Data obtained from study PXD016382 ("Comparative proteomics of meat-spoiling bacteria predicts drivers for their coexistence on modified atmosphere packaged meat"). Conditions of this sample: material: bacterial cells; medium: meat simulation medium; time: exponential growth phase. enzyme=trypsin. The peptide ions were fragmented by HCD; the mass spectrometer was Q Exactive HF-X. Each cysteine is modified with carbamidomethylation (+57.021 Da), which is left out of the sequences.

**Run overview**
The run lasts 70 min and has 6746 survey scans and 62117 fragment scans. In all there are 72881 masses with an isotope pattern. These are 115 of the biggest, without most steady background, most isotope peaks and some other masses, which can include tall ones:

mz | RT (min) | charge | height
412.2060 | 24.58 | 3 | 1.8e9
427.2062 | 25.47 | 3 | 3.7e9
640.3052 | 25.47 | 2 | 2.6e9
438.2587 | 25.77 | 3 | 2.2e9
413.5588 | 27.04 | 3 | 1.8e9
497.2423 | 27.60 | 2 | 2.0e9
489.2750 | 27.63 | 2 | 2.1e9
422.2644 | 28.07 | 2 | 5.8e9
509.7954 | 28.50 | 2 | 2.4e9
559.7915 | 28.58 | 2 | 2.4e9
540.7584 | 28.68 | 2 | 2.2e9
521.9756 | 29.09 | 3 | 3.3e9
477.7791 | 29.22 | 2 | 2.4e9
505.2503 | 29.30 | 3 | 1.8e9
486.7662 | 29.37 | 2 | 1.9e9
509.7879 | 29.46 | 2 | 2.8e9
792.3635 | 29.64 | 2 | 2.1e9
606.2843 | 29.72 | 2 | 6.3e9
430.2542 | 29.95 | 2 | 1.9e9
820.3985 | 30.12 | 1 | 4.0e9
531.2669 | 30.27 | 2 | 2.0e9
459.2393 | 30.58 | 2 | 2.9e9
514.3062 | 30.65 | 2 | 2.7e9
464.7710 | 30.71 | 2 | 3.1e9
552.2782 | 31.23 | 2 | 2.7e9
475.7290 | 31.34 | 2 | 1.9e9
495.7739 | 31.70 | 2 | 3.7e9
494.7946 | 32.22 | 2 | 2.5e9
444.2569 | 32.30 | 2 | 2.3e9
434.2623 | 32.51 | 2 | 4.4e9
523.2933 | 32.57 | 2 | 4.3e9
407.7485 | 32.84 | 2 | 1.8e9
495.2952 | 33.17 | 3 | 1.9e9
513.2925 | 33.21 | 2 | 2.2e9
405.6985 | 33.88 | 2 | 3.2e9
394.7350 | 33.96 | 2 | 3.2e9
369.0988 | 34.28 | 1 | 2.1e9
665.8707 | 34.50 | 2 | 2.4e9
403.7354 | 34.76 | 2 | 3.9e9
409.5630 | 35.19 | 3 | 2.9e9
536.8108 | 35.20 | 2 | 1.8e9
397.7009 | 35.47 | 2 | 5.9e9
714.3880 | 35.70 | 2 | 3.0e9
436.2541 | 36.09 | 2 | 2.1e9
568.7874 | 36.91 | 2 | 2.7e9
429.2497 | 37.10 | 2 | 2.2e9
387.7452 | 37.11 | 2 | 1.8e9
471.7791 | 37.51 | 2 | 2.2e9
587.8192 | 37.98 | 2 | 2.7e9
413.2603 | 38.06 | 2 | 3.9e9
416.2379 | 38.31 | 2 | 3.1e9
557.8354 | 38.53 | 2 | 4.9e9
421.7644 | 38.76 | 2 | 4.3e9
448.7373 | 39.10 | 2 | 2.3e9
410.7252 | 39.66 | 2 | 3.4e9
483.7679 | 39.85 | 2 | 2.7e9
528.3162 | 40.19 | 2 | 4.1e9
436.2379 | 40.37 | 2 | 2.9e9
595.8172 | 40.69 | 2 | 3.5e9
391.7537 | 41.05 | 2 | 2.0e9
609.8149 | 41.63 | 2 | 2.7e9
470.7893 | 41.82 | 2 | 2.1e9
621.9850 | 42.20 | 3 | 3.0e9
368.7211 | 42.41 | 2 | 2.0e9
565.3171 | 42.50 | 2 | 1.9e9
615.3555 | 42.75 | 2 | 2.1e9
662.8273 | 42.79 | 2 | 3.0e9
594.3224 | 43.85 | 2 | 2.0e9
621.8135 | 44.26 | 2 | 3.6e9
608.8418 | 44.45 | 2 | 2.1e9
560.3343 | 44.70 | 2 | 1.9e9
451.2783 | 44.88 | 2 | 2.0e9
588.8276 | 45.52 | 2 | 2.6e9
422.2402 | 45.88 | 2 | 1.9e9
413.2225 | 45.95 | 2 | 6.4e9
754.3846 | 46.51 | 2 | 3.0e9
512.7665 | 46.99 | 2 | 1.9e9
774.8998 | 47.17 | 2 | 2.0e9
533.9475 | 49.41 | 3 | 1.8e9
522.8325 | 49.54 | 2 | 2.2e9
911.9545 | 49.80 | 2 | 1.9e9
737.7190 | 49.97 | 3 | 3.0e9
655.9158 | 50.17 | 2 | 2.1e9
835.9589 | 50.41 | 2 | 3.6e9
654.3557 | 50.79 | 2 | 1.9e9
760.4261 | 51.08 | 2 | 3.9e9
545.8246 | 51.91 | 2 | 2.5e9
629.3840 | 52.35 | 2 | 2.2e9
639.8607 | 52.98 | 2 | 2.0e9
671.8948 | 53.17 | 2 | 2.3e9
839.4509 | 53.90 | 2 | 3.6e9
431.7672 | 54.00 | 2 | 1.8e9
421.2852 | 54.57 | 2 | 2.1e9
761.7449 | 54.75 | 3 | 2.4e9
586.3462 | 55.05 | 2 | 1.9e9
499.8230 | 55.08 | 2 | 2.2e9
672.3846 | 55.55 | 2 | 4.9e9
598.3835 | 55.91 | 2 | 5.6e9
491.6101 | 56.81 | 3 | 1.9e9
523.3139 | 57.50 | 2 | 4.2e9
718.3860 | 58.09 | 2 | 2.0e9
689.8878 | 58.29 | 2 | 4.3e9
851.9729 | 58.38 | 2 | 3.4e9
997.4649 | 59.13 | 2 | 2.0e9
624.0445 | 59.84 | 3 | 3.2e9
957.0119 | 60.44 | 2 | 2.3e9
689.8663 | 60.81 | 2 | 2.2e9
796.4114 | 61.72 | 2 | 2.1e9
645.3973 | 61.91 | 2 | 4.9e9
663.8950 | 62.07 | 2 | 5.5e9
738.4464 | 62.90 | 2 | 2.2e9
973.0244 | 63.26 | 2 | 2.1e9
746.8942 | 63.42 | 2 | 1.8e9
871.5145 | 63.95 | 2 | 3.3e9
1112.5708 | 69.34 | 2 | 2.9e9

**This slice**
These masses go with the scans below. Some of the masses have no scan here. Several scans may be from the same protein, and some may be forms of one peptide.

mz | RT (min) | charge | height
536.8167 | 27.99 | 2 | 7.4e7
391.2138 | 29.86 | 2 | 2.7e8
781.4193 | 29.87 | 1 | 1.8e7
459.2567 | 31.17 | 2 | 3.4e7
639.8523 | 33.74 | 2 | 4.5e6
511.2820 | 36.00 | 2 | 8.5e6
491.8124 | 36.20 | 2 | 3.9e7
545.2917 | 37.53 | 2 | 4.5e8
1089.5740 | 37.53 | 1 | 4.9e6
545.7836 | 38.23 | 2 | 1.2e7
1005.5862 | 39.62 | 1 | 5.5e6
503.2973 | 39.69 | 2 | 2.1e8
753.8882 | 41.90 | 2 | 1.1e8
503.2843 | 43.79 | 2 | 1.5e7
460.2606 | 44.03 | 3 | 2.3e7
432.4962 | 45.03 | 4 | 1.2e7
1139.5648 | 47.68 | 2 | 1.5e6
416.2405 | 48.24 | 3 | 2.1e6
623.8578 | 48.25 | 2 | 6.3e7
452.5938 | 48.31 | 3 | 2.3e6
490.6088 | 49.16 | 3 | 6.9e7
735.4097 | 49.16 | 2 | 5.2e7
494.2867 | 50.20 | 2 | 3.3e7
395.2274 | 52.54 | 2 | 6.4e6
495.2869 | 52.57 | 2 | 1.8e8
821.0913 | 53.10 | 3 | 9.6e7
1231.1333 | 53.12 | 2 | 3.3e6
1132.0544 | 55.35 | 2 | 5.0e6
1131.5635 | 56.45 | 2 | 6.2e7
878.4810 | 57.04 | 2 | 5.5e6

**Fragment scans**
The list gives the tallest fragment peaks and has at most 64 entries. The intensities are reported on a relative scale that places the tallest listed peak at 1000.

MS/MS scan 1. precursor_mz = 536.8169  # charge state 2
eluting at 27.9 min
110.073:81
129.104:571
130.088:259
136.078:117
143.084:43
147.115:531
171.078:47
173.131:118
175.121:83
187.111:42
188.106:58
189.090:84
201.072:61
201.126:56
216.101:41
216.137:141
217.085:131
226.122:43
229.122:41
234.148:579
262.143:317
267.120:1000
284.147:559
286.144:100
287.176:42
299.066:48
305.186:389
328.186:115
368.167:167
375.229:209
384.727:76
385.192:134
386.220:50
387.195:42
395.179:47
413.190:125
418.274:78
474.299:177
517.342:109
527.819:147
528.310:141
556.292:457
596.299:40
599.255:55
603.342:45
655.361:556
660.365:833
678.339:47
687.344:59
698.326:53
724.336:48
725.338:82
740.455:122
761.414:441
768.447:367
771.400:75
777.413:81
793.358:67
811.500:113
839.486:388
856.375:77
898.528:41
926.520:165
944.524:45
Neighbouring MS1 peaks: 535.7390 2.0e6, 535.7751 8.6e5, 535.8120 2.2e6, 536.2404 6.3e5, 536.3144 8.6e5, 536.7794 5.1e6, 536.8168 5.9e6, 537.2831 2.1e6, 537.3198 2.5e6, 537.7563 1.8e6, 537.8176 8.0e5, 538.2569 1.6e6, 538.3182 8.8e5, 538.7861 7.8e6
Sequence: RAVNDVIASK - very strong
Fragment matches:
- y1-H2O, 129.104
- y1-NH3, 130.088
- y1, 147.115
- y2-H2O, 216.137
- y2, 234.148
- y3-H2O, 287.176
- y3, 305.186
- b6++, 328.186
- b7++, 384.727
- y4, 418.274
- y5, 517.342
- b5, 556.292
- b6, 655.361
- a7, 740.455
- b7, 768.447
- b8, 839.486
- a9, 898.528
- b9, 926.520

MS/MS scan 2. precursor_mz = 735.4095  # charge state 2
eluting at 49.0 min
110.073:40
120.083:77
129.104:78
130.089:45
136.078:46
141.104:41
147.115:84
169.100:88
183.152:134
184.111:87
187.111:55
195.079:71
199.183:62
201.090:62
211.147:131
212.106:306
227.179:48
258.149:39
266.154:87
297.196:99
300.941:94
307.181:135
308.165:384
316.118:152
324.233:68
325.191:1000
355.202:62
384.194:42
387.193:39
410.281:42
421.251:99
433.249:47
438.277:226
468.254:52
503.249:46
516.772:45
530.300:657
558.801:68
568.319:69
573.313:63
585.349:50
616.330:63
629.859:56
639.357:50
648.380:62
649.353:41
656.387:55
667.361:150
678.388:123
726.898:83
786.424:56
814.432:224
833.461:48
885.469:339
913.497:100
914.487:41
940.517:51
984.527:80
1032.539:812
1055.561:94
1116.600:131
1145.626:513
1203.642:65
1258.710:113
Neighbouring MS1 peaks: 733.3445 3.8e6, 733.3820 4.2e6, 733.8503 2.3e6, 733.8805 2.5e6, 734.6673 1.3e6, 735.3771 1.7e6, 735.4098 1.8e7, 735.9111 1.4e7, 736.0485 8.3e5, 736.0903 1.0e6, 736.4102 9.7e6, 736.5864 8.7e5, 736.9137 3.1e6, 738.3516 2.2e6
Sequence: NPIIFAFHPSAQK - very strong
Fragment matches:
- imm H, 110.073
- imm F, 120.083
- y1-H2O, 129.104
- y1-NH3, 130.089
- y1, 147.115
- internal PI-CO, 183.152
- a2, 184.111
- b2-NH3, 195.079
- internal II-CO, 199.183
- internal PI, 211.147
- b2, 212.106
- internal II, 227.179
- y2-NH3, 258.149
- a3, 297.196
- b3-H2O, 307.181
- b3-NH3, 308.165
- internal PII, 324.233
- b3, 325.191
- internal PSAQ, 384.194
- a4, 410.281
- b4-NH3, 421.251
- y4, 433.249
- b4, 438.277
- internal FAFH, 503.249
- y9++, 516.772
- y5, 530.300
- b5-NH3, 568.319
- y10++, 573.313
- b5, 585.349
- y11++, 629.859
- b6-NH3, 639.357
- y6-H2O, 649.353
- b6, 656.387
- y6, 667.361
- y12++, 678.388
- p-NH3++, 726.898
- b7-NH3, 786.424
- y7, 814.432
- y8, 885.469
- b8, 940.517
- y9, 1032.539
- y10, 1145.626
- y11, 1258.710
Likely interfering peptide: AEDVAAGFQIYASK (2+), giving b2 201.090, b3 316.118, y4 468.254, y8 913.497, y9 984.527, y10 1055.561

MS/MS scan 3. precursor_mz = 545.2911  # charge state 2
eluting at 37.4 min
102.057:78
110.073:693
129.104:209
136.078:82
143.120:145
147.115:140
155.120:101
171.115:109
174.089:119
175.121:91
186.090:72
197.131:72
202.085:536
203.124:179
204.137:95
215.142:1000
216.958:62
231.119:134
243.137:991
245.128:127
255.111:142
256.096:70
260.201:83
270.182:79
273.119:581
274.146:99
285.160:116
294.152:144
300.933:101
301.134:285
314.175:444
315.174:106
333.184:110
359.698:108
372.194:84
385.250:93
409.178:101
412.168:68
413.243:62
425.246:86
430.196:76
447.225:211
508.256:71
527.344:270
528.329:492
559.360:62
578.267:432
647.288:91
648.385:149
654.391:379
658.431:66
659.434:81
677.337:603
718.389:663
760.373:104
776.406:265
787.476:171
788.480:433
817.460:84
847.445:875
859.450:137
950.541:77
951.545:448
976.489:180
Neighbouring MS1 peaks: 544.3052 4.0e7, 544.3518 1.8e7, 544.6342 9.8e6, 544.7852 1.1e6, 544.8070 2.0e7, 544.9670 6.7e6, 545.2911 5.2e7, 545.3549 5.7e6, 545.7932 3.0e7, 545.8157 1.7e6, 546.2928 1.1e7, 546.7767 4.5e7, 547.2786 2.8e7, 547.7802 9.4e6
Sequence: LEAVVMNEGK - very strong
Fragment matches:
- imm E, 102.057
- y1-H2O, 129.104
- y1, 147.115
- y2, 204.137
- a2, 215.142
- b2, 243.137
- internal AVV, 270.182
- b3, 314.175
- y3-H2O, 315.174
- y3, 333.184
- a4, 385.250
- b4, 413.243
- y4-NH3, 430.196
- y4, 447.225
- y5, 578.267
- y6, 677.337
- y7, 776.406
- y8, 847.445
- y9, 976.489

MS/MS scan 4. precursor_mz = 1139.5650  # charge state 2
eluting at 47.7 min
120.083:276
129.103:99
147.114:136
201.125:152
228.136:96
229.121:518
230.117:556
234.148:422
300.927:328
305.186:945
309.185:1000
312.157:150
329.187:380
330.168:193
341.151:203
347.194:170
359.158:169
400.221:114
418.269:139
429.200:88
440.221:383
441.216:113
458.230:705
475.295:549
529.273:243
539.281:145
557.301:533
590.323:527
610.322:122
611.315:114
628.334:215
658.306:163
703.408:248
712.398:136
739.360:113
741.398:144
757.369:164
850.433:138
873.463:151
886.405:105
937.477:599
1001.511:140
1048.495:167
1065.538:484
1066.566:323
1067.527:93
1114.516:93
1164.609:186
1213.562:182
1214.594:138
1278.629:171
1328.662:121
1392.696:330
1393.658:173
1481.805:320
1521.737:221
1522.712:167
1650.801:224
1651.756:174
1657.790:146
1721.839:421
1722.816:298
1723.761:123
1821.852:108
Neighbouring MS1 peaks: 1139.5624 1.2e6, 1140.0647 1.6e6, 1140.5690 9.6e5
Sequence: VETQVAEENNVQSM[Oxidation]IDGLASK - very strong
Fragment matches:
- y1-H2O, 129.103
- y1, 147.114
- a2, 201.125
- internal QV, 228.136
- b2, 229.121
- internal TQ, 230.117
- y2, 234.148
- y3, 305.186
- b3-H2O, 312.157
- internal TQV, 329.187
- b3, 330.168
- internal ETQ-H2O, 341.151
- internal ETQ, 359.158
- internal TQVA, 400.221
- y4, 418.269
- b4-H2O, 440.221
- b4, 458.230
- y5, 475.295
- b5-H2O, 539.281
- b5, 557.301
- y6, 590.323
- b6-H2O, 610.322
- b6-NH3, 611.315
- b6, 628.334
- y7, 703.408
- b7-H2O, 739.360
- y8, 850.433
- y9, 937.477
- y10-NH3, 1048.495
- y10, 1065.538
- b10, 1114.516
- y11, 1164.609
- y13, 1392.696
- y14, 1521.737
- y15, 1650.801
- y16, 1721.839

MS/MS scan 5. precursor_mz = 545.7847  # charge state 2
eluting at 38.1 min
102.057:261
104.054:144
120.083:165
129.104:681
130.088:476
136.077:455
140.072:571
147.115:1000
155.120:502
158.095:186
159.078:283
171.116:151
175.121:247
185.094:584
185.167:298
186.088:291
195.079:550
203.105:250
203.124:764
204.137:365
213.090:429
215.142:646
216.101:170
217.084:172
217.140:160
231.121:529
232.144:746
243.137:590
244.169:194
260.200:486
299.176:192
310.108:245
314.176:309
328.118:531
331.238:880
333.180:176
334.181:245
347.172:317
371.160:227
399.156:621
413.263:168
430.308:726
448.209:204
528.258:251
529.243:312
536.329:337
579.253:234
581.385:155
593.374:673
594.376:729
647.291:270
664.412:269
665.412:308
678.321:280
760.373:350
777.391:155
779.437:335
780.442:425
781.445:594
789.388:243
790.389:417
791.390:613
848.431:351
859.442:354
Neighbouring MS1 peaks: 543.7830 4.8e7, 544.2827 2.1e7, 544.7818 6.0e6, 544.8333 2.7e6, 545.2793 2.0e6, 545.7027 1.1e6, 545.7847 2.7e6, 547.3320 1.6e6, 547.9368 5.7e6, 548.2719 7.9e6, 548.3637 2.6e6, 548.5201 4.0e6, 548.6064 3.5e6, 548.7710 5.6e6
Relative to scan 3, the neutral mass is about 0.99 Da heavier. Recurring here: that scan's b2, b3, y1, y2 and y3. Shifted by that mass: scan 3's y4 to 448.209, y5 to 579.253, y6 to 678.321, y7 to 777.391, y8 to 848.431.
Sequence: LEAVVMN[Deamidated]EGK - very strong
Fragment matches:
- imm E, 102.057
- imm M, 104.054
- y1-H2O, 129.104
- y1-NH3, 130.088
- y1, 147.115
- y2, 204.137
- a2, 215.142
- b2, 243.137
- b3, 314.176
- y3, 333.180
- y4, 448.209
- y5, 579.253
- y6, 678.321
- y7, 777.391
- y8, 848.431

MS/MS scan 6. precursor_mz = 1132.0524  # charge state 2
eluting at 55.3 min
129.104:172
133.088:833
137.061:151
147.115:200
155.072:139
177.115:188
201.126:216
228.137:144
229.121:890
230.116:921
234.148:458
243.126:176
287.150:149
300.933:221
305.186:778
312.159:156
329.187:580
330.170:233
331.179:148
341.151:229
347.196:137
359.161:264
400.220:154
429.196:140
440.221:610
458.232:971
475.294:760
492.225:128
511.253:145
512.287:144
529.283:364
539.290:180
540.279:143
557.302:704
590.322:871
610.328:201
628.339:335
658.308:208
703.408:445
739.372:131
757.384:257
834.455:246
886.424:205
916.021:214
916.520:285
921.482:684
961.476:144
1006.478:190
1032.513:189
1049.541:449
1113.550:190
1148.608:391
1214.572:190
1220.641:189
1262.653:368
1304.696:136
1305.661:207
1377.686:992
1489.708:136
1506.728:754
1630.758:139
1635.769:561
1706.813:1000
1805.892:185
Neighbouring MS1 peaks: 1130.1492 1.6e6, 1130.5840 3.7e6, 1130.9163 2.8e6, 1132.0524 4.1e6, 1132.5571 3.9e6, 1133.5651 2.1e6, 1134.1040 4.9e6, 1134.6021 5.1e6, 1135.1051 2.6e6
Against scan 4, this peptide measures about 15.03 Da lighter. The peaks in common include scan 4's b5, b6, y1, y2, y3, y5, y6 and y7. Moved by the same mass: scan 4's y13 to 1377.686, y14 to 1506.728, y15 to 1635.769, y16 to 1706.813.
Sequence: VETQVAEEN[Deamidated]NVQSMIDGLASK - moderate; VETQVAEENN[Deamidated]VQSMIDGLASK - very weak
Too few site-determining ions to place the modification firmly.
Fragment matches, taking the likeliest candidate:
- y1-H2O, 129.104
- y1, 147.115
- a2, 201.126
- internal QV, 228.137
- b2, 229.121
- internal TQ, 230.116
- y2, 234.148
- y3, 305.186
- b3-H2O, 312.159
- internal TQV, 329.187
- b3, 330.170
- internal ETQ-H2O, 341.151
- internal ETQ, 359.161
- b4-H2O, 440.221
- b4, 458.232
- y5, 475.294
- b5-H2O, 539.290
- b5-NH3, 540.279
- b5, 557.302
- y6, 590.322
- b6-H2O, 610.328
- b6, 628.339
- y7, 703.408
- b7-H2O, 739.372
- b7, 757.384
- y8, 834.455
- b8, 886.424
- y9, 921.482
- y10-NH3, 1032.513
- y10, 1049.541
- y11, 1148.608
- b11, 1214.572
- y12, 1262.653
- y13, 1377.686
- y14-NH3, 1489.708
- y14, 1506.728
- y15, 1635.769
- y16, 1706.813
- y17, 1805.892

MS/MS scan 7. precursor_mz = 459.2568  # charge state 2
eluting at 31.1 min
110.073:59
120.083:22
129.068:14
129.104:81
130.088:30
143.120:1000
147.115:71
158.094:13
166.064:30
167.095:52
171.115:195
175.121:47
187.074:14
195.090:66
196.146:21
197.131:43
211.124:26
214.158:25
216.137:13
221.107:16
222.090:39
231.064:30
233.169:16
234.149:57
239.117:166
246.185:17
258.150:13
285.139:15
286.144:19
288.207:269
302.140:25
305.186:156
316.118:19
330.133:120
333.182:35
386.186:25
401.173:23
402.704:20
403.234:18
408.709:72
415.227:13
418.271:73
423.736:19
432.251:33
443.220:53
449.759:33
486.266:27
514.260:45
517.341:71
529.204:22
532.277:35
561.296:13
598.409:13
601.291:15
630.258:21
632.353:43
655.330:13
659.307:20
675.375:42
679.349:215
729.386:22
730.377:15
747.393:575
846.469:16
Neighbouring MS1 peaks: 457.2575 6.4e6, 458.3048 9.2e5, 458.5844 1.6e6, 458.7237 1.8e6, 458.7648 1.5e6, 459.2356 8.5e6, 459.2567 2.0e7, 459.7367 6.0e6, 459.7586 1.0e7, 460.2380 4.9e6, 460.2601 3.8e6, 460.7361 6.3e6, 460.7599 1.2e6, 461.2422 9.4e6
Compared with scan 1, this peptide measures about 155.12 Da lighter. Recurring here: that scan's y1, y2, y3, y4 and y5. Moved by the same mass: scan 1's b5 to 401.173 (b4 here).
Sequence: AVN[Deamidated]DVIASK - very strong
Fragment matches:
- y1-H2O, 129.104
- y1-NH3, 130.088
- a2, 143.120
- y1, 147.115
- b2, 171.115
- y2-H2O, 216.137
- internal N[Deamidated]D, 231.064
- y2, 234.149
- a3, 258.150
- b3, 286.144
- y3, 305.186
- internal VN[Deamidated]D, 330.133
- b4, 401.173
- y8-NH3++, 415.227
- y4, 418.271
- y8++, 423.736
- internal N[Deamidated]DVI, 443.220
- y5, 517.341
- y7-H2O, 729.386
- y7-NH3, 730.377
- y7, 747.393
- y8, 846.469

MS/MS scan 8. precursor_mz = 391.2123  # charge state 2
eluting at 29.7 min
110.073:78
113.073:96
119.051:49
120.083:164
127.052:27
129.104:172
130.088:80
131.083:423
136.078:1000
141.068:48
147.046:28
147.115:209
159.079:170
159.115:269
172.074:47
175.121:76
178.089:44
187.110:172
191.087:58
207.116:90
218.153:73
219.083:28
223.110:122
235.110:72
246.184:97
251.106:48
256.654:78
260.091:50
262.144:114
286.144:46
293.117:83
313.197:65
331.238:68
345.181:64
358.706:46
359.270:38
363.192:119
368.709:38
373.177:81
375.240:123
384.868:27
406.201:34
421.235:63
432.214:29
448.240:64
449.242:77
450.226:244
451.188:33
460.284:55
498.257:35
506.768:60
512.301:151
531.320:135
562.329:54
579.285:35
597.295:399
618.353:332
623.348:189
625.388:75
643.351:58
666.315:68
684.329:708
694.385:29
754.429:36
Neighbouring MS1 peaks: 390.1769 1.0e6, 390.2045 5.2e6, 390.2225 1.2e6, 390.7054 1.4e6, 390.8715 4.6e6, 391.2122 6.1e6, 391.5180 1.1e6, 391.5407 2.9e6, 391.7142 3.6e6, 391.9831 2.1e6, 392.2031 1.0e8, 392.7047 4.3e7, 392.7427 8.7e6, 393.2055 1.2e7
Sequence: SAYEIAK - strong
Fragment matches:
- y1-H2O, 129.104
- y1-NH3, 130.088
- a2, 131.083
- imm Y, 136.078
- b2-H2O, 141.068
- y1, 147.115
- b2, 159.079
- y2, 218.153
- y3, 331.238
- internal YEI, 406.201
- b4, 451.188
- y4, 460.284
- y5, 623.348
- y6, 694.385
Likely interfering peptide: VSFSTDK (2+), giving b2 187.110, y2 262.144, y3 363.192, y4 450.226, y5 597.295, y6 684.329

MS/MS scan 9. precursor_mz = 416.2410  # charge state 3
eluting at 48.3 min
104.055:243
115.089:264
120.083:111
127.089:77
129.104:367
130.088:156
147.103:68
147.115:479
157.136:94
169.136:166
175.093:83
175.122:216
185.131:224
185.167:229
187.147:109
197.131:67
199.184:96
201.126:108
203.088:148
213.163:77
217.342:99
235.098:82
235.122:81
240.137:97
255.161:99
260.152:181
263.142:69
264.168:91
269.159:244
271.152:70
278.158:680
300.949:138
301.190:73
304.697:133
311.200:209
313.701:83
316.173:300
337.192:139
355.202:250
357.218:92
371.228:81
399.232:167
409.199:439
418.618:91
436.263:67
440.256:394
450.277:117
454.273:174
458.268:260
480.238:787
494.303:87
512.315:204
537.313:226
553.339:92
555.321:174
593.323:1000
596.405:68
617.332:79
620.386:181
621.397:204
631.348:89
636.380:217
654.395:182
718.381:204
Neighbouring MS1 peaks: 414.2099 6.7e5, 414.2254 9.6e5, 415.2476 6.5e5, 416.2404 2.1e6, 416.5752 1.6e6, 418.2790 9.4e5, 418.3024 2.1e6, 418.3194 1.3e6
Sequence: EKLSPVLAMMK - very strong
Fragment matches:
- imm M, 104.055
- y1-H2O, 129.104
- y1-NH3, 130.088
- y1, 147.115
- internal LA-CO, 157.136
- internal PV-CO, 169.136
- internal AM-CO, 175.093
- internal LA, 185.131
- internal VL-CO, 185.167
- internal PV, 197.131
- internal LS, 201.126
- internal AM, 203.088
- internal VL, 213.163
- b2-H2O, 240.137
- b5-H2O++, 269.159
- y2, 278.158
- internal LAM, 316.173
- y3, 409.199
- b4-H2O, 440.256
- b4, 458.268
- y4, 480.238
- b5-H2O, 537.313
- b5, 555.321
- y5, 593.323
- b6-H2O, 636.380
- b6, 654.395

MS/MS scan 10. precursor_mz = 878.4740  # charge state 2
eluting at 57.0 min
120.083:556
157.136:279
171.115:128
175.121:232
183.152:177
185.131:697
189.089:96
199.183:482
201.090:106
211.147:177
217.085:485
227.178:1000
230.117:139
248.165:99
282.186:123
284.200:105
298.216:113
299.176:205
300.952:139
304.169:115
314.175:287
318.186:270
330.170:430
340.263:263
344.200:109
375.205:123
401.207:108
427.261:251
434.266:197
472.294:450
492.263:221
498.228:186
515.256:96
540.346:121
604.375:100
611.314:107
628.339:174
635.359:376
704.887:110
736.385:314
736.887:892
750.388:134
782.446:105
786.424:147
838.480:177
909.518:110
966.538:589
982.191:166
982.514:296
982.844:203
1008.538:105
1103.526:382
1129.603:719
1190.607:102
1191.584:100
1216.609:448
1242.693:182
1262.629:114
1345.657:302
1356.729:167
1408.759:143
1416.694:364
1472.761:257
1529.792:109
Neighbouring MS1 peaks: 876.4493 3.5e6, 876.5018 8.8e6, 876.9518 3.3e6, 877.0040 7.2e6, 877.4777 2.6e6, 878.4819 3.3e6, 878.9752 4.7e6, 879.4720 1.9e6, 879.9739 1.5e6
Sequence: ILIAELD[Dehydrated]GAGADYPLSR - moderate
Fragment matches:
- y1, 175.121
- a2, 199.183
- b2, 227.178
- internal LIA, 298.216
- internal IAE, 314.175
- b3, 340.263
- internal LIAE, 427.261
- y4, 472.294
- b5, 540.346
- y5, 635.359
- y6, 750.388
- y11, 1103.526
- y12, 1216.609
- y13, 1345.657
- y14, 1416.694
- y15, 1529.792

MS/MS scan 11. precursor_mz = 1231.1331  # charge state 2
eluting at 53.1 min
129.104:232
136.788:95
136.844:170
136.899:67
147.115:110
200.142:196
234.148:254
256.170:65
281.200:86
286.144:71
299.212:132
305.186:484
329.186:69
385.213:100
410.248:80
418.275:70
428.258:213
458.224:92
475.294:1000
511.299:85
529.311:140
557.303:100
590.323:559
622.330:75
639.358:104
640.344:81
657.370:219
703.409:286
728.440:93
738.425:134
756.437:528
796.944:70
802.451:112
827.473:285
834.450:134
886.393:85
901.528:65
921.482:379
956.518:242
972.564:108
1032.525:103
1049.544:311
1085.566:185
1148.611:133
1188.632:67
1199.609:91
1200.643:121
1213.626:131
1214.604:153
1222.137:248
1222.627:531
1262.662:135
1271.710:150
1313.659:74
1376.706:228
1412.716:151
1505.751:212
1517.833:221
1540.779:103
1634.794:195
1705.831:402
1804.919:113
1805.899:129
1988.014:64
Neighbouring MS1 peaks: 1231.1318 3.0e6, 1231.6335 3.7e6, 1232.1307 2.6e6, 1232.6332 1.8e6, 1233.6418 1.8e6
Compared with scan 4, this peptide measures about 183.14 Da heavier. The peaks in common include scan 4's y1, y2, y3, y4, y5, y6 and y7.
Sequence: AKVETQVAEENNVQSMIDGLASK - very strong
Fragment matches:
- y1-H2O, 129.104
- y1, 147.115
- b2, 200.142
- y2, 234.148
- b3-H2O, 281.200
- internal IDG, 286.144
- b3, 299.212
- y3, 305.186
- internal TQV, 329.186
- b4-H2O, 410.248
- y4, 418.275
- b4, 428.258
- y5, 475.294
- b5-H2O, 511.299
- b5, 529.311
- y6, 590.323
- b6-H2O, 639.358
- b6-NH3, 640.344
- b6, 657.370
- y7, 703.409
- a7, 728.440
- b7-H2O, 738.425
- b7, 756.437
- b8, 827.473
- y8, 834.450
- y9, 921.482
- b9, 956.518
- y10-NH3, 1032.525
- y10, 1049.544
- b10, 1085.566
- y11, 1148.611
- b11, 1199.609
- p-H2O++, 1222.137
- p-NH3++, 1222.627
- y12, 1262.662
- b12, 1313.659
- y13, 1376.706
- b13, 1412.716
- y14, 1505.751
- b14, 1540.779
- y15, 1634.794
- y16, 1705.831

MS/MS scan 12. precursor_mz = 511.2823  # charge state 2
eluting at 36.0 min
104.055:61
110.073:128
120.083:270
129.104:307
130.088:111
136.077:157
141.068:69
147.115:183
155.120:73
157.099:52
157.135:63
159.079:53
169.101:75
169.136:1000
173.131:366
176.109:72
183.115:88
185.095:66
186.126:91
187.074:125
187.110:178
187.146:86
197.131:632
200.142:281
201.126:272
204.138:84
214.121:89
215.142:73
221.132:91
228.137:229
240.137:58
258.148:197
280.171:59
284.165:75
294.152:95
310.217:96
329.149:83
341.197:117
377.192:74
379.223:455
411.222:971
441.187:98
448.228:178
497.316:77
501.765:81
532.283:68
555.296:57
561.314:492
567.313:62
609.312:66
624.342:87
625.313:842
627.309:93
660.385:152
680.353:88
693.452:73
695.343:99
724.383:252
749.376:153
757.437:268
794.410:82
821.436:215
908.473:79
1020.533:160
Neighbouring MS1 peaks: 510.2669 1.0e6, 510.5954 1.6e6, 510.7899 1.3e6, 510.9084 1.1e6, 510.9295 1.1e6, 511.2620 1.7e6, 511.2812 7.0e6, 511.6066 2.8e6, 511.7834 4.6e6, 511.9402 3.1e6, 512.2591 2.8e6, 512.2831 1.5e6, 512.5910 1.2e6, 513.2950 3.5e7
Sequence: LSPVLAM[Oxidation]M[Oxidation]K - very strong
Fragment matches:
- imm M, 104.055
- y1-H2O, 129.104
- y1-NH3, 130.088
- y1, 147.115
- a2, 173.131
- b2-H2O, 183.115
- b2, 201.126
- b3-H2O, 280.171
- internal SPV, 284.165
- y2, 294.152
- internal PVL, 310.217
- y3-CH4SO, 377.192
- y7-CH4SO++, 379.223
- y7++, 411.222
- y3, 441.187
- y4-CH4SO, 448.228
- y5-CH4SO, 561.314
- y5, 625.313
- y6-CH4SO, 660.385
- y6, 724.383
- y7-CH4SO, 757.437
- y7, 821.436
- y8, 908.473

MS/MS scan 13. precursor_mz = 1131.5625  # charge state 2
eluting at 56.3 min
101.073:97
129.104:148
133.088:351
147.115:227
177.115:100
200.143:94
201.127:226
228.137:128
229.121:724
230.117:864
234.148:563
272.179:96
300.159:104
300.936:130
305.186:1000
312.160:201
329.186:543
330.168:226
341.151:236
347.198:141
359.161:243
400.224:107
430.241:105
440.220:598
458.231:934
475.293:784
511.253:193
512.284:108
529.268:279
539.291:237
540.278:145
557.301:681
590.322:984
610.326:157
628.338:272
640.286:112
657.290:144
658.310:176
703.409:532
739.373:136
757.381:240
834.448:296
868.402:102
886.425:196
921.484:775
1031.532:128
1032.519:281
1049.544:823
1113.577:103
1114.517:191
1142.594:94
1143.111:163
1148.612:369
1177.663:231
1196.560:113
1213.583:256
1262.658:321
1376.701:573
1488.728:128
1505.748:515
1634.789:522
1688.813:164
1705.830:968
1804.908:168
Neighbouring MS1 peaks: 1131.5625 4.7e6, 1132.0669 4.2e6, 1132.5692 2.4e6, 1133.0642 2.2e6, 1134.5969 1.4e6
Relative to scan 4, the neutral mass is about 16.01 Da lighter. Recurring here: scan 4's b6, b10, y1, y2, y3, y5, y6 and y7. Shifted by that mass: that scan's y9 to 921.484, y10 to 1049.544, y11 to 1148.612, y13 to 1376.701, y14 to 1505.748.
Sequence: VETQVAEENNVQSMIDGLASK - very strong
Fragment matches:
- imm Q, 101.073
- y1-H2O, 129.104
- y1, 147.115
- internal QV-CO, 200.143
- a2, 201.127
- internal QV, 228.137
- b2, 229.121
- internal TQ, 230.117
- y2, 234.148
- internal VAE, 300.159
- y3, 305.186
- b3-H2O, 312.160
- internal TQV, 329.186
- b3, 330.168
- internal ETQ-H2O, 341.151
- internal ETQ, 359.161
- internal TQVA, 400.224
- b4-H2O, 440.220
- b4, 458.231
- y5, 475.293
- b5-H2O, 539.291
- b5-NH3, 540.278
- b5, 557.301
- y6, 590.322
- b6-H2O, 610.326
- b6, 628.338
- y7, 703.409
- b7-H2O, 739.373
- b7, 757.381
- y8, 834.448
- b8, 886.425
- y9, 921.484
- y10-H2O, 1031.532
- y10-NH3, 1032.519
- y10, 1049.544
- b10, 1114.517
- y11, 1148.612
- b11-NH3, 1196.560
- b11, 1213.583
- y12, 1262.658
- y13, 1376.701
- y14-NH3, 1488.728
- y14, 1505.748
- y15, 1634.789
- y16-NH3, 1688.813
- y16, 1705.830
- y17, 1804.908

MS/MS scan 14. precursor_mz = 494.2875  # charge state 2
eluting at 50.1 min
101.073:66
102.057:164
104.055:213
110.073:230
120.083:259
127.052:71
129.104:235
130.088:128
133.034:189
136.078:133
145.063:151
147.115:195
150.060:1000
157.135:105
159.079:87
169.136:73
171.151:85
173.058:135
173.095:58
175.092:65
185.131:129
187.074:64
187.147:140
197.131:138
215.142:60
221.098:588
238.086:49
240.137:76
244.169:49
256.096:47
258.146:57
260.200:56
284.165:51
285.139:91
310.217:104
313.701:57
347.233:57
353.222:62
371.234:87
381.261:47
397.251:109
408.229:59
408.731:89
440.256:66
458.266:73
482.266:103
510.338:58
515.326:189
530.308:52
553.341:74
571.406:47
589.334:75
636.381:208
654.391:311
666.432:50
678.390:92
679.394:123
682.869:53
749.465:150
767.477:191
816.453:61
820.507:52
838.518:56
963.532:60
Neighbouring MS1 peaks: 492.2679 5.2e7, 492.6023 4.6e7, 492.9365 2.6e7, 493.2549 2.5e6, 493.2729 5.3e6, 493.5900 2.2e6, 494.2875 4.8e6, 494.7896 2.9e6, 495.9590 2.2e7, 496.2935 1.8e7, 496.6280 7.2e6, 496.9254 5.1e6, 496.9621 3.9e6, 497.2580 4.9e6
Relative to scan 9, the neutral mass is about 259.14 Da lighter. Recurring here: scan 9's b4 and b6. Moved by the same mass: that scan's y3 to 150.060 (y1 here), y4 to 221.098 (y2 here).
Sequence: EKLSPVLAM - very strong
Fragment matches:
- a1, 102.057
- imm M, 104.055
- y1, 150.060
- internal LA-CO, 157.135
- internal PV-CO, 169.136
- internal LA, 185.131
- internal PV, 197.131
- y2, 221.098
- b2-H2O, 240.137
- b2, 258.146
- internal SPV, 284.165
- internal PVL, 310.217
- b3-H2O, 353.222
- b3, 371.234
- internal LSPV, 397.251
- b4-H2O, 440.256
- b4, 458.266
- y5, 530.308
- b6-H2O, 636.381
- b6, 654.391
- b7-H2O, 749.465
- b7, 767.477
- b8-H2O, 820.507
- b8, 838.518

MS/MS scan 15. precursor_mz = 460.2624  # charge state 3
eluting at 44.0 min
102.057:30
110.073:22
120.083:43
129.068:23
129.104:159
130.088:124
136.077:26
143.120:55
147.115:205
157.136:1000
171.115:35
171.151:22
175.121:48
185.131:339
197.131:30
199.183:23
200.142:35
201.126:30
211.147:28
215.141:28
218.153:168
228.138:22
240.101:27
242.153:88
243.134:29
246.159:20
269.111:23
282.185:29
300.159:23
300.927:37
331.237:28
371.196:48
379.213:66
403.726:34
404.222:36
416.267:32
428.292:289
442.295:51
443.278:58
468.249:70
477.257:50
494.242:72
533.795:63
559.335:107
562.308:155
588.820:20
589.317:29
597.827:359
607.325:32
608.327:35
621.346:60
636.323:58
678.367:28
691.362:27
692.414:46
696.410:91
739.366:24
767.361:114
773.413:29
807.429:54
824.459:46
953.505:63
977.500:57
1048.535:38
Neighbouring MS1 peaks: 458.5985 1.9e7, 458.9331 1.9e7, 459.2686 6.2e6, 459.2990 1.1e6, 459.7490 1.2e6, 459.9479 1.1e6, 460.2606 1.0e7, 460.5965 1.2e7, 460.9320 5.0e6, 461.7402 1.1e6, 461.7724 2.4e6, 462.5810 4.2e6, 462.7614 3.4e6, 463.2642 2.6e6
Sequence: ALAGLEQHMPLAK - very strong
Fragment matches:
- imm E, 102.057
- imm H, 110.073
- internal AG, 129.068
- y1-H2O, 129.104
- y1-NH3, 130.088
- internal GL-CO, 143.120
- y1, 147.115
- a2, 157.136
- internal GL, 171.115
- b2, 185.131
- y2-H2O, 200.142
- y2-NH3, 201.126
- internal PL, 211.147
- y2, 218.153
- internal LAG, 242.153
- internal HM, 269.111
- internal PLA, 282.185
- internal GLE, 300.159
- y3, 331.237
- internal LEQ, 371.196
- y7-NH3++, 404.222
- y4, 428.292
- y8-H2O++, 468.249
- y8++, 477.257
- y9++, 533.795
- y5, 559.335
- y10++, 562.308
- y11-H2O++, 588.820
- y11-NH3++, 589.317
- y11++, 597.827
- b12-NH3++, 608.327
- y7-NH3, 807.429
- y7, 824.459
- y8, 953.505
- b10, 1048.535

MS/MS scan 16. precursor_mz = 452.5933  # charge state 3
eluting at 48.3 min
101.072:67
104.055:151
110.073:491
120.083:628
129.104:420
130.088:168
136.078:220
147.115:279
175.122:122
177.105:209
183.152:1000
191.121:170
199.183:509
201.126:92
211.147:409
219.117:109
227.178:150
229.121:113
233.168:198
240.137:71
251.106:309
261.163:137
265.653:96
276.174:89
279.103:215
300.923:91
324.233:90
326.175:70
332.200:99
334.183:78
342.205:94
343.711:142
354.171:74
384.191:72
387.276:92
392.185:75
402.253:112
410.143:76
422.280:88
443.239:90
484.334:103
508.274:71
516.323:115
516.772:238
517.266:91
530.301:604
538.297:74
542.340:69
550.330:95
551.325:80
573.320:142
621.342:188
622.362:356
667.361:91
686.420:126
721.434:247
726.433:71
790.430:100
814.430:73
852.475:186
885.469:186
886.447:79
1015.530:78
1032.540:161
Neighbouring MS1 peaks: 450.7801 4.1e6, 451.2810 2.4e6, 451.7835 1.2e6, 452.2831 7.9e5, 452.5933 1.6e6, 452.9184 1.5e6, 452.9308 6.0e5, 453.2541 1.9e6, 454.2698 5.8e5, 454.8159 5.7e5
Compared with scan 2, the neutral mass is about 114.05 Da lighter. Shared peaks include that scan's y1, y5, y6, y7, y8, y9, y9++ and y10++. Shifted by that mass: scan 2's b3 to 211.147 (b2 here), b4 to 324.233 (b3 here), b6 to 542.340 (b5 here).
Sequence: PIIFAFHPSAQK - very strong
Fragment matches:
- imm Q, 101.072
- imm H, 110.073
- imm F, 120.083
- y1-H2O, 129.104
- y1-NH3, 130.088
- y1, 147.115
- a2, 183.152
- internal FA-CO, 191.121
- internal II-CO, 199.183
- b2, 211.147
- internal FA, 219.117
- internal II, 227.178
- internal IF-CO, 233.168
- internal IF, 261.163
- y5++, 265.653
- b3, 324.233
- internal IFA, 332.200
- y6++, 334.183
- internal PSAQ, 384.191
- y8++, 443.239
- y9++, 516.772
- y5, 530.301
- b5, 542.340
- y10++, 573.320
- y11-NH3++, 621.342
- y6, 667.361
- y7, 814.430
- y8, 885.469
- y9, 1032.540

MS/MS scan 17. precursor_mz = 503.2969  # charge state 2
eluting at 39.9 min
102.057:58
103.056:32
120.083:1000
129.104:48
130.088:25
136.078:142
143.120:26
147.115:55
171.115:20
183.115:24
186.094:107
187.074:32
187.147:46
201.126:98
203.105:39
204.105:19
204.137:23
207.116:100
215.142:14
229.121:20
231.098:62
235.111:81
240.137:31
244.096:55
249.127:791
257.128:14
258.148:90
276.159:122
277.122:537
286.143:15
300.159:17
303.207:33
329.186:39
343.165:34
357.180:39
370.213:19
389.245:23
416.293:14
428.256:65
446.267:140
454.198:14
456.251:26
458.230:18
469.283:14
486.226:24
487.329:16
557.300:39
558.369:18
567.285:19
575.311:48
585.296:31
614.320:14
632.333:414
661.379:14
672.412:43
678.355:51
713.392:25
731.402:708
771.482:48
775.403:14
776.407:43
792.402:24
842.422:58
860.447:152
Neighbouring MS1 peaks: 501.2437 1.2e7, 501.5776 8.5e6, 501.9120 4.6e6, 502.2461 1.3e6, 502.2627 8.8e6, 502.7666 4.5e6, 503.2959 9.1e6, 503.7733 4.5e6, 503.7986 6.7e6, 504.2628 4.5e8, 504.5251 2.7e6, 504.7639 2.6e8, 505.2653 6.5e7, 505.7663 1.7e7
Sequence: YAVNAAIVGK - strong
Fragment matches:
- y1-H2O, 129.104
- y1-NH3, 130.088
- imm Y, 136.078
- y1, 147.115
- y2, 204.137
- a2, 207.116
- b2, 235.111
- y3, 303.207
- y4, 416.293
- y5, 487.329
- y6, 558.369
- y7, 672.412
- y8, 771.482
Likely interfering peptide: FEVGEGIEK (2+), giving y2 276.159, b2 277.122, y3 389.245, y4 446.267, y5 575.311, y6 632.333, y7 731.402, y8 860.447

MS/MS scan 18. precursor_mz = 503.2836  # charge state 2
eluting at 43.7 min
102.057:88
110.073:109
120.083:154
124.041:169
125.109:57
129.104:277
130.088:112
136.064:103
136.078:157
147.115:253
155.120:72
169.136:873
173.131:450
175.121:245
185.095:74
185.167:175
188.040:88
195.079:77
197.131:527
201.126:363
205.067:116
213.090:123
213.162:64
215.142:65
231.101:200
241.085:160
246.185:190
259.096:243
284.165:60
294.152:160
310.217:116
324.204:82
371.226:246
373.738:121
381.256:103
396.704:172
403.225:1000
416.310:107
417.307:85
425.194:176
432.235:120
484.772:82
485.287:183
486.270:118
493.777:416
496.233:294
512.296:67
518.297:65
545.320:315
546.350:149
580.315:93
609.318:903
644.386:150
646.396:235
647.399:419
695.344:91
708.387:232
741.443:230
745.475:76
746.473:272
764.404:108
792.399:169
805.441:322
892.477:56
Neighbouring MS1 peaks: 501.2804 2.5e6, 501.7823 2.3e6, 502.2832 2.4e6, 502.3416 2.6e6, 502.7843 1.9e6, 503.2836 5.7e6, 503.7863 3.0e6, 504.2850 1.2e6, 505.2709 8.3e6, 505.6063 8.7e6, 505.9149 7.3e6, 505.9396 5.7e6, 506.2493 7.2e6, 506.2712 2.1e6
Compared with scan 12, this peptide measures about 16.00 Da lighter. Shared peaks include scan 12's b2, y1 and y2. Moved by the same mass, divided by the ion's charge: scan 12's y3 to 425.194, y5 to 609.318, y6 to 708.387, y7 to 805.441, y7++ to 403.225.
Sequence: LSPVLAMM[Oxidation]K - strong
Fragment matches:
- y1-H2O, 129.104
- y1-NH3, 130.088
- y1, 147.115
- a2, 173.131
- b2, 201.126
- internal SPV, 284.165
- y2, 294.152
- internal PVL, 310.217
- y7-CH4SO++, 371.226
- internal PVLA, 381.256
- y7++, 403.225
- y3, 425.194
- y4-CH4SO, 432.235
- y4, 496.233
- internal PVLAM, 512.296
- y5-CH4SO, 545.320
- y5, 609.318
- y6-CH4SO, 644.386
- y6, 708.387
- y7-CH4SO, 741.443
- y7, 805.441
- y8, 892.477

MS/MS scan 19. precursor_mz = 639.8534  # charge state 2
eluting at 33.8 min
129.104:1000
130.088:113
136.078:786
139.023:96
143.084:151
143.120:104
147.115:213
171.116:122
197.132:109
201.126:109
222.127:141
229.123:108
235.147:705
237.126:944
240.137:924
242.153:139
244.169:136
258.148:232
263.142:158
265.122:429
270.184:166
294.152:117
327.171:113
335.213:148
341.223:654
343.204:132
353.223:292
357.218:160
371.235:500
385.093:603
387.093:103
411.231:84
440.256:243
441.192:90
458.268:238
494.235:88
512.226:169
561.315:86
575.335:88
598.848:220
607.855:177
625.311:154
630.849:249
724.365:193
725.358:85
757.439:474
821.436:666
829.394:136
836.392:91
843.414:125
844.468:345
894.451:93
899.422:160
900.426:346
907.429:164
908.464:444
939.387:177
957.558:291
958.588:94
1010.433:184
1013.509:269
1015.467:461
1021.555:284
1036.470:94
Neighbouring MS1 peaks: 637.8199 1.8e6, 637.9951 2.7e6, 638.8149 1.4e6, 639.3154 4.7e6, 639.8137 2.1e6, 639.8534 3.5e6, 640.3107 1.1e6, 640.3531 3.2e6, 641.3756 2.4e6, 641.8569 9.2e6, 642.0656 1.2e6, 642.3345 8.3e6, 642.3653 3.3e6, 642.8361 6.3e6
Against scan 9, this peptide measures about 31.99 Da heavier. The peaks in common include scan 9's b4 and y1. Moved by the same mass: scan 9's y3 to 441.192, y4 to 512.226, y5 to 625.311.
Sequence: EKLSPVLAM[Oxidation]M[Oxidation]K - very strong
Fragment matches:
- y1-H2O, 129.104
- y1-NH3, 130.088
- y1, 147.115
- b2-H2O, 240.137
- b2, 258.148
- y2, 294.152
- b3-H2O, 353.223
- b3, 371.235
- b4-H2O, 440.256
- y3, 441.192
- b4, 458.268
- y4, 512.226
- y5-CH4SO, 561.315
- y10++, 575.335
- p-CH4SO++, 607.855
- y5, 625.311
- p-H2O++, 630.849
- y7-CH4SO, 757.439
- y7, 821.436
- y8-CH4SO, 844.468
- y8, 908.464
- y9-CH4SO, 957.558
- y9, 1021.555

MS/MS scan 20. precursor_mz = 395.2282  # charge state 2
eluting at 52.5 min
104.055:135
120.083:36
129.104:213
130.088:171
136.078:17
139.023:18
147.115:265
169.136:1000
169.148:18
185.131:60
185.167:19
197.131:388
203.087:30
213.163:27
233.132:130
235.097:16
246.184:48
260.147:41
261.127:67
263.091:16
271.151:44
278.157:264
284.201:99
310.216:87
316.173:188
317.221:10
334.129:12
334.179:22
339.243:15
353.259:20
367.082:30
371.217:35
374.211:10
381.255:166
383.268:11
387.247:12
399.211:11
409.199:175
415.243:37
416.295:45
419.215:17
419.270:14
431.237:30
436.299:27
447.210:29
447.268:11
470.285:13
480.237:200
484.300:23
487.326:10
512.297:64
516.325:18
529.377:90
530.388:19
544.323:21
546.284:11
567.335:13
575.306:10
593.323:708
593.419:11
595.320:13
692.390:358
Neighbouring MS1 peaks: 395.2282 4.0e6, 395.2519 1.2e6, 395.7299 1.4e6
Relative to scan 9, the neutral mass is about 457.26 Da lighter. Recurring here: that scan's y1, y2, y3, y4 and y5. Shifted by that mass: that scan's b6 to 197.131 (b2 here).
Sequence: PVLAMMK - very strong
Fragment matches:
- imm M, 104.055
- y1-H2O, 129.104
- y1-NH3, 130.088
- y1, 147.115
- a2, 169.136
- internal LA, 185.131
- internal VL-CO, 185.167
- b2, 197.131
- internal AM, 203.087
- internal VL, 213.163
- internal MM-CO, 235.097
- y2-H2O, 260.147
- y2-NH3, 261.127
- internal MM, 263.091
- y2, 278.157
- internal VLA, 284.201
- b3, 310.216
- internal LAM, 316.173
- internal AMM, 334.129
- a4, 353.259
- b4, 381.255
- y3, 409.199
- internal VLAM, 415.243
- y4, 480.237
- a5, 484.300
- b5, 512.297
- y5, 593.323
- y6, 692.390

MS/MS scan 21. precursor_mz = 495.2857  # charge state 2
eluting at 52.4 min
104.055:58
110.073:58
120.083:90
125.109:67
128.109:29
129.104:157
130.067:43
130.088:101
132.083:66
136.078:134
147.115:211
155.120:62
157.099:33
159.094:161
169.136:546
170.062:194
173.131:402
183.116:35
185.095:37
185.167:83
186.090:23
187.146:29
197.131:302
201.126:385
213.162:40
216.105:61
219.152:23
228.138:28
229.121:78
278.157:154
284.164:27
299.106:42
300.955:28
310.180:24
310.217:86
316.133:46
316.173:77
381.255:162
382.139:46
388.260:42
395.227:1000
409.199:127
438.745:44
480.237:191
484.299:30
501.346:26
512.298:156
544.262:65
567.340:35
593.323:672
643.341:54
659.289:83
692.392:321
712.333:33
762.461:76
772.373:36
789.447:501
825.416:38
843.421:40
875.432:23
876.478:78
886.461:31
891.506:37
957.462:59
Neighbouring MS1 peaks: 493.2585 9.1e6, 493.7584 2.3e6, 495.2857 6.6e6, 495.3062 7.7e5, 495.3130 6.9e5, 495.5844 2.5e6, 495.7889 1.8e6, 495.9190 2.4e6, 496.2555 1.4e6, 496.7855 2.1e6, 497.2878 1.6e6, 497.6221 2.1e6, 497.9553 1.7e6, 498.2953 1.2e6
Relative to scan 18, this peptide measures about 16.00 Da lighter. The peaks in common include scan 18's b2 and y1. Moved by the same mass: scan 18's y2 to 278.157, y3 to 409.199, y4 to 480.237, y5 to 593.323, y6 to 692.392.
Sequence: LSPVLAMMK - very strong
Fragment matches:
- imm M, 104.055
- y1-H2O, 129.104
- y1-NH3, 130.088
- y1, 147.115
- internal SP-CO, 157.099
- internal PV-CO, 169.136
- a2, 173.131
- b2-H2O, 183.116
- internal SP, 185.095
- internal VL-CO, 185.167
- internal PV, 197.131
- b2, 201.126
- internal VL, 213.162
- y2, 278.157
- internal SPV, 284.164
- internal PVL, 310.217
- internal LAM, 316.173
- internal PVLA, 381.255
- y7++, 395.227
- y3, 409.199
- y8++, 438.745
- y4, 480.237
- internal PVLAM, 512.298
- y5, 593.323
- internal PVLAMM, 643.341
- y6, 692.392
- y7, 789.447
- y8, 876.478
Likely interfering peptide: WEVLNAIDHEMK (3+), giving b2 316.133, y4 544.262, y5 659.289, y6 772.373, y8 957.462

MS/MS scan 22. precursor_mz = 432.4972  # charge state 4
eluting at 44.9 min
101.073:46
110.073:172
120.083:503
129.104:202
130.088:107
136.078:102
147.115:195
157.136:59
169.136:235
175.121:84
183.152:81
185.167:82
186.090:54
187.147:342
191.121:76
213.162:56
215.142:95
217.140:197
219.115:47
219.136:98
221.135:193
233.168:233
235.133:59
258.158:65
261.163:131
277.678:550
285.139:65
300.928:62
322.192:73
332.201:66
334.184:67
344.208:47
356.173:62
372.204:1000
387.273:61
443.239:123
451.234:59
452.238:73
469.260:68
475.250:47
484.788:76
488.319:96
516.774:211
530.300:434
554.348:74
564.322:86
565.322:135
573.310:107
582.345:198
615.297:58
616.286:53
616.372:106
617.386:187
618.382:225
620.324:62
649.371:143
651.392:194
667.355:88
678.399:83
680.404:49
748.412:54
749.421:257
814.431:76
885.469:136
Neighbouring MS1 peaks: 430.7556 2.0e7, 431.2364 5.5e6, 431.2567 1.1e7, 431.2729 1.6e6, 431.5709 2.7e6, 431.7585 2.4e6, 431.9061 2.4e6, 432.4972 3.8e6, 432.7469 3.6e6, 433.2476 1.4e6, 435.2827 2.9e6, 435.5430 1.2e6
Compared with scan 2, the neutral mass is about 257.16 Da heavier. Recurring here: that scan's y1, y5, y6, y7, y8, y9++ and y10++. Shifted by that mass: that scan's b2 to 469.260 (b4 here), b3 to 582.345 (b5 here).
Sequence: TRNPIIFAFHPSAQK - very strong
Fragment matches:
- imm Q, 101.073
- imm H, 110.073
- imm F, 120.083
- y1-H2O, 129.104
- y1-NH3, 130.088
- y1, 147.115
- internal FA-CO, 191.121
- internal FA, 219.115
- internal IF-CO, 233.168
- b4++, 235.133
- b2, 258.158
- internal IF, 261.163
- internal FH, 285.139
- internal IFA, 332.201
- y6++, 334.184
- a3, 344.208
- b3, 372.204
- y8++, 443.239
- b4, 469.260
- y9++, 516.774
- y5, 530.300
- a5, 554.348
- b5-NH3, 565.322
- y10++, 573.310
- b5, 582.345
- y6, 667.355
- b6-NH3, 678.399
- y7, 814.431
- y8, 885.469

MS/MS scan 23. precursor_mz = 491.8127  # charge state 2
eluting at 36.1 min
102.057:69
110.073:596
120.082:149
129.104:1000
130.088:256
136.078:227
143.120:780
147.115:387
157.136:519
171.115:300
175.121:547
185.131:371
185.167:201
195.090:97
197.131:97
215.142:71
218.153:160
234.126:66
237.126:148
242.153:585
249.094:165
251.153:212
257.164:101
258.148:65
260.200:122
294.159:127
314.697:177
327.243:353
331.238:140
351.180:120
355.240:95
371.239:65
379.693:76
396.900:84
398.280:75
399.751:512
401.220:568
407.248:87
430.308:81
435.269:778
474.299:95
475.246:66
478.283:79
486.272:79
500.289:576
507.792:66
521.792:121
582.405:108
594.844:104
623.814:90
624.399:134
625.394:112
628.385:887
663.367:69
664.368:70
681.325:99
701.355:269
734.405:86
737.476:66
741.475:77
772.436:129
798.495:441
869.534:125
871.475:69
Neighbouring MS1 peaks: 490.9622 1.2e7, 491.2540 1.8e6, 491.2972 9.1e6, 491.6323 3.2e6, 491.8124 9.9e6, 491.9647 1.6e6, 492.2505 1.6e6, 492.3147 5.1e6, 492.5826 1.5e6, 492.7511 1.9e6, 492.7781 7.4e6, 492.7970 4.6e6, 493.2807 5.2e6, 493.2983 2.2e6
Sequence: LAGIKVPER - very strong
Fragment matches:
- imm E, 102.057
- a2, 157.136
- y1, 175.121
- b2, 185.131
- internal VP, 197.131
- b3, 242.153
- y5++, 314.697
- a4, 327.243
- b4, 355.240
- y6++, 371.239
- internal GIKV, 398.280
- y7++, 399.751
- y3, 401.220
- y8++, 435.269
- y4, 500.289
- b6, 582.405
- y5, 628.385
- y6, 741.475
- y7, 798.495
- y8, 869.534
Likely interfering peptide: AVLHNQALGHVLAK (3+), giving y1 147.115, b2 171.115, y2 218.153, y3 331.238, y4 430.308, b6 663.367, b7 734.405, y7 737.476

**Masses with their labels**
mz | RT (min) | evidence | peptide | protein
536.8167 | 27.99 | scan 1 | RAVNDVIASK | Aldehyde-alcohol dehydrogenase (A0A2R8A1J6)
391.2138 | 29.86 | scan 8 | SAYEIAK | Aldehyde-alcohol dehydrogenase (A0A2R8A1J6)
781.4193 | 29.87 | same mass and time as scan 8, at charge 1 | SAYEIAK | Aldehyde-alcohol dehydrogenase (A0A2R8A1J6)
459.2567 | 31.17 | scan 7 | AVN[Deamidated]DVIASK | Aldehyde-alcohol dehydrogenase (A0A2R8A1J6)
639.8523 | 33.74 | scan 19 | EKLSPVLAM[Oxidation]M[Oxidation]K | Aldehyde-alcohol dehydrogenase (A0A2R8A1J6)
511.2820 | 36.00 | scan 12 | LSPVLAM[Oxidation]M[Oxidation]K | Aldehyde-alcohol dehydrogenase (A0A2R8A1J6)
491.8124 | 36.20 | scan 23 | LAGIKVPER | Aldehyde-alcohol dehydrogenase (A0A2R8A1J6)
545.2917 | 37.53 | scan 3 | LEAVVMNEGK | Aldehyde-alcohol dehydrogenase (A0A2R8A1J6)
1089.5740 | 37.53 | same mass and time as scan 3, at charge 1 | LEAVVMNEGK | Aldehyde-alcohol dehydrogenase (A0A2R8A1J6)
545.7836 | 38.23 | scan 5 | LEAVVMN[Deamidated]EGK | Aldehyde-alcohol dehydrogenase (A0A2R8A1J6)
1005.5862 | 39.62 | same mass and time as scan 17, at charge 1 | YAVNAAIVGK | Aldehyde-alcohol dehydrogenase (A0A2R8A1J6)
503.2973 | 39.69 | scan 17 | YAVNAAIVGK | Aldehyde-alcohol dehydrogenase (A0A2R8A1J6)
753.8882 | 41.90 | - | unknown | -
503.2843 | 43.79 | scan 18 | LSPVLAMM[Oxidation]K | Aldehyde-alcohol dehydrogenase (A0A2R8A1J6)
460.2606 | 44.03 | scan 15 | ALAGLEQHMPLAK | Aldehyde-alcohol dehydrogenase (A0A2R8A1J6)
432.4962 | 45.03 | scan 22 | TRNPIIFAFHPSAQK | Aldehyde-alcohol dehydrogenase (A0A2R8A1J6)
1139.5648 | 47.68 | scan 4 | VETQVAEENNVQSM[Oxidation]IDGLASK | Aldehyde-alcohol dehydrogenase (A0A2R8A1J6)
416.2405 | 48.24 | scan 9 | EKLSPVLAMMK | Aldehyde-alcohol dehydrogenase (A0A2R8A1J6)
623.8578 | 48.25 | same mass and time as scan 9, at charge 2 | EKLSPVLAMMK | Aldehyde-alcohol dehydrogenase (A0A2R8A1J6)
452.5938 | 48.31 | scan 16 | PIIFAFHPSAQK | Aldehyde-alcohol dehydrogenase (A0A2R8A1J6)
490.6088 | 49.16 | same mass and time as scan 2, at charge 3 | NPIIFAFHPSAQK | Aldehyde-alcohol dehydrogenase (A0A2R8A1J6)
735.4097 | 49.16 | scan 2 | NPIIFAFHPSAQK | Aldehyde-alcohol dehydrogenase (A0A2R8A1J6)
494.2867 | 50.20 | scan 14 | EKLSPVLAM | Aldehyde-alcohol dehydrogenase (A0A2R8A1J6)
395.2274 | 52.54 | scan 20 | PVLAMMK | Aldehyde-alcohol dehydrogenase (A0A2R8A1J6)
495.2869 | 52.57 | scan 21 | LSPVLAMMK | Aldehyde-alcohol dehydrogenase (A0A2R8A1J6)
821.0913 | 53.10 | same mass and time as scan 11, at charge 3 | AKVETQVAEENNVQSMIDGLASK | Aldehyde-alcohol dehydrogenase (A0A2R8A1J6)
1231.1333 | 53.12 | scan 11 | AKVETQVAEENNVQSMIDGLASK | Aldehyde-alcohol dehydrogenase (A0A2R8A1J6)
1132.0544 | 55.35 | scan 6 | VETQVAEEN[Deamidated]NVQSMIDGLASK (site uncertain) | Aldehyde-alcohol dehydrogenase (A0A2R8A1J6)
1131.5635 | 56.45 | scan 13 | VETQVAEENNVQSMIDGLASK | Aldehyde-alcohol dehydrogenase (A0A2R8A1J6)
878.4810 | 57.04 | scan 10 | ILIAELD[Dehydrated]GAGADYPLSR (uncertain) | Aldehyde-alcohol dehydrogenase (A0A2R8A1J6), if the peptide is right

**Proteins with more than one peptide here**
- Scans 1, 2, 3, 4, 5, 6, 7, 8, 9, 11, 12, 13, 14, 15, 16, 17, 18, 19, 20, 21, 22 and 23: 16 peptides of Aldehyde-alcohol dehydrogenase (CKN69_12380, A0A2R8A1J6). These scans cover residues 4-26, 50-62, 141-155, 240-249, 293-328 and 348-358 of its 867 residues. Scan 10 may belong here too.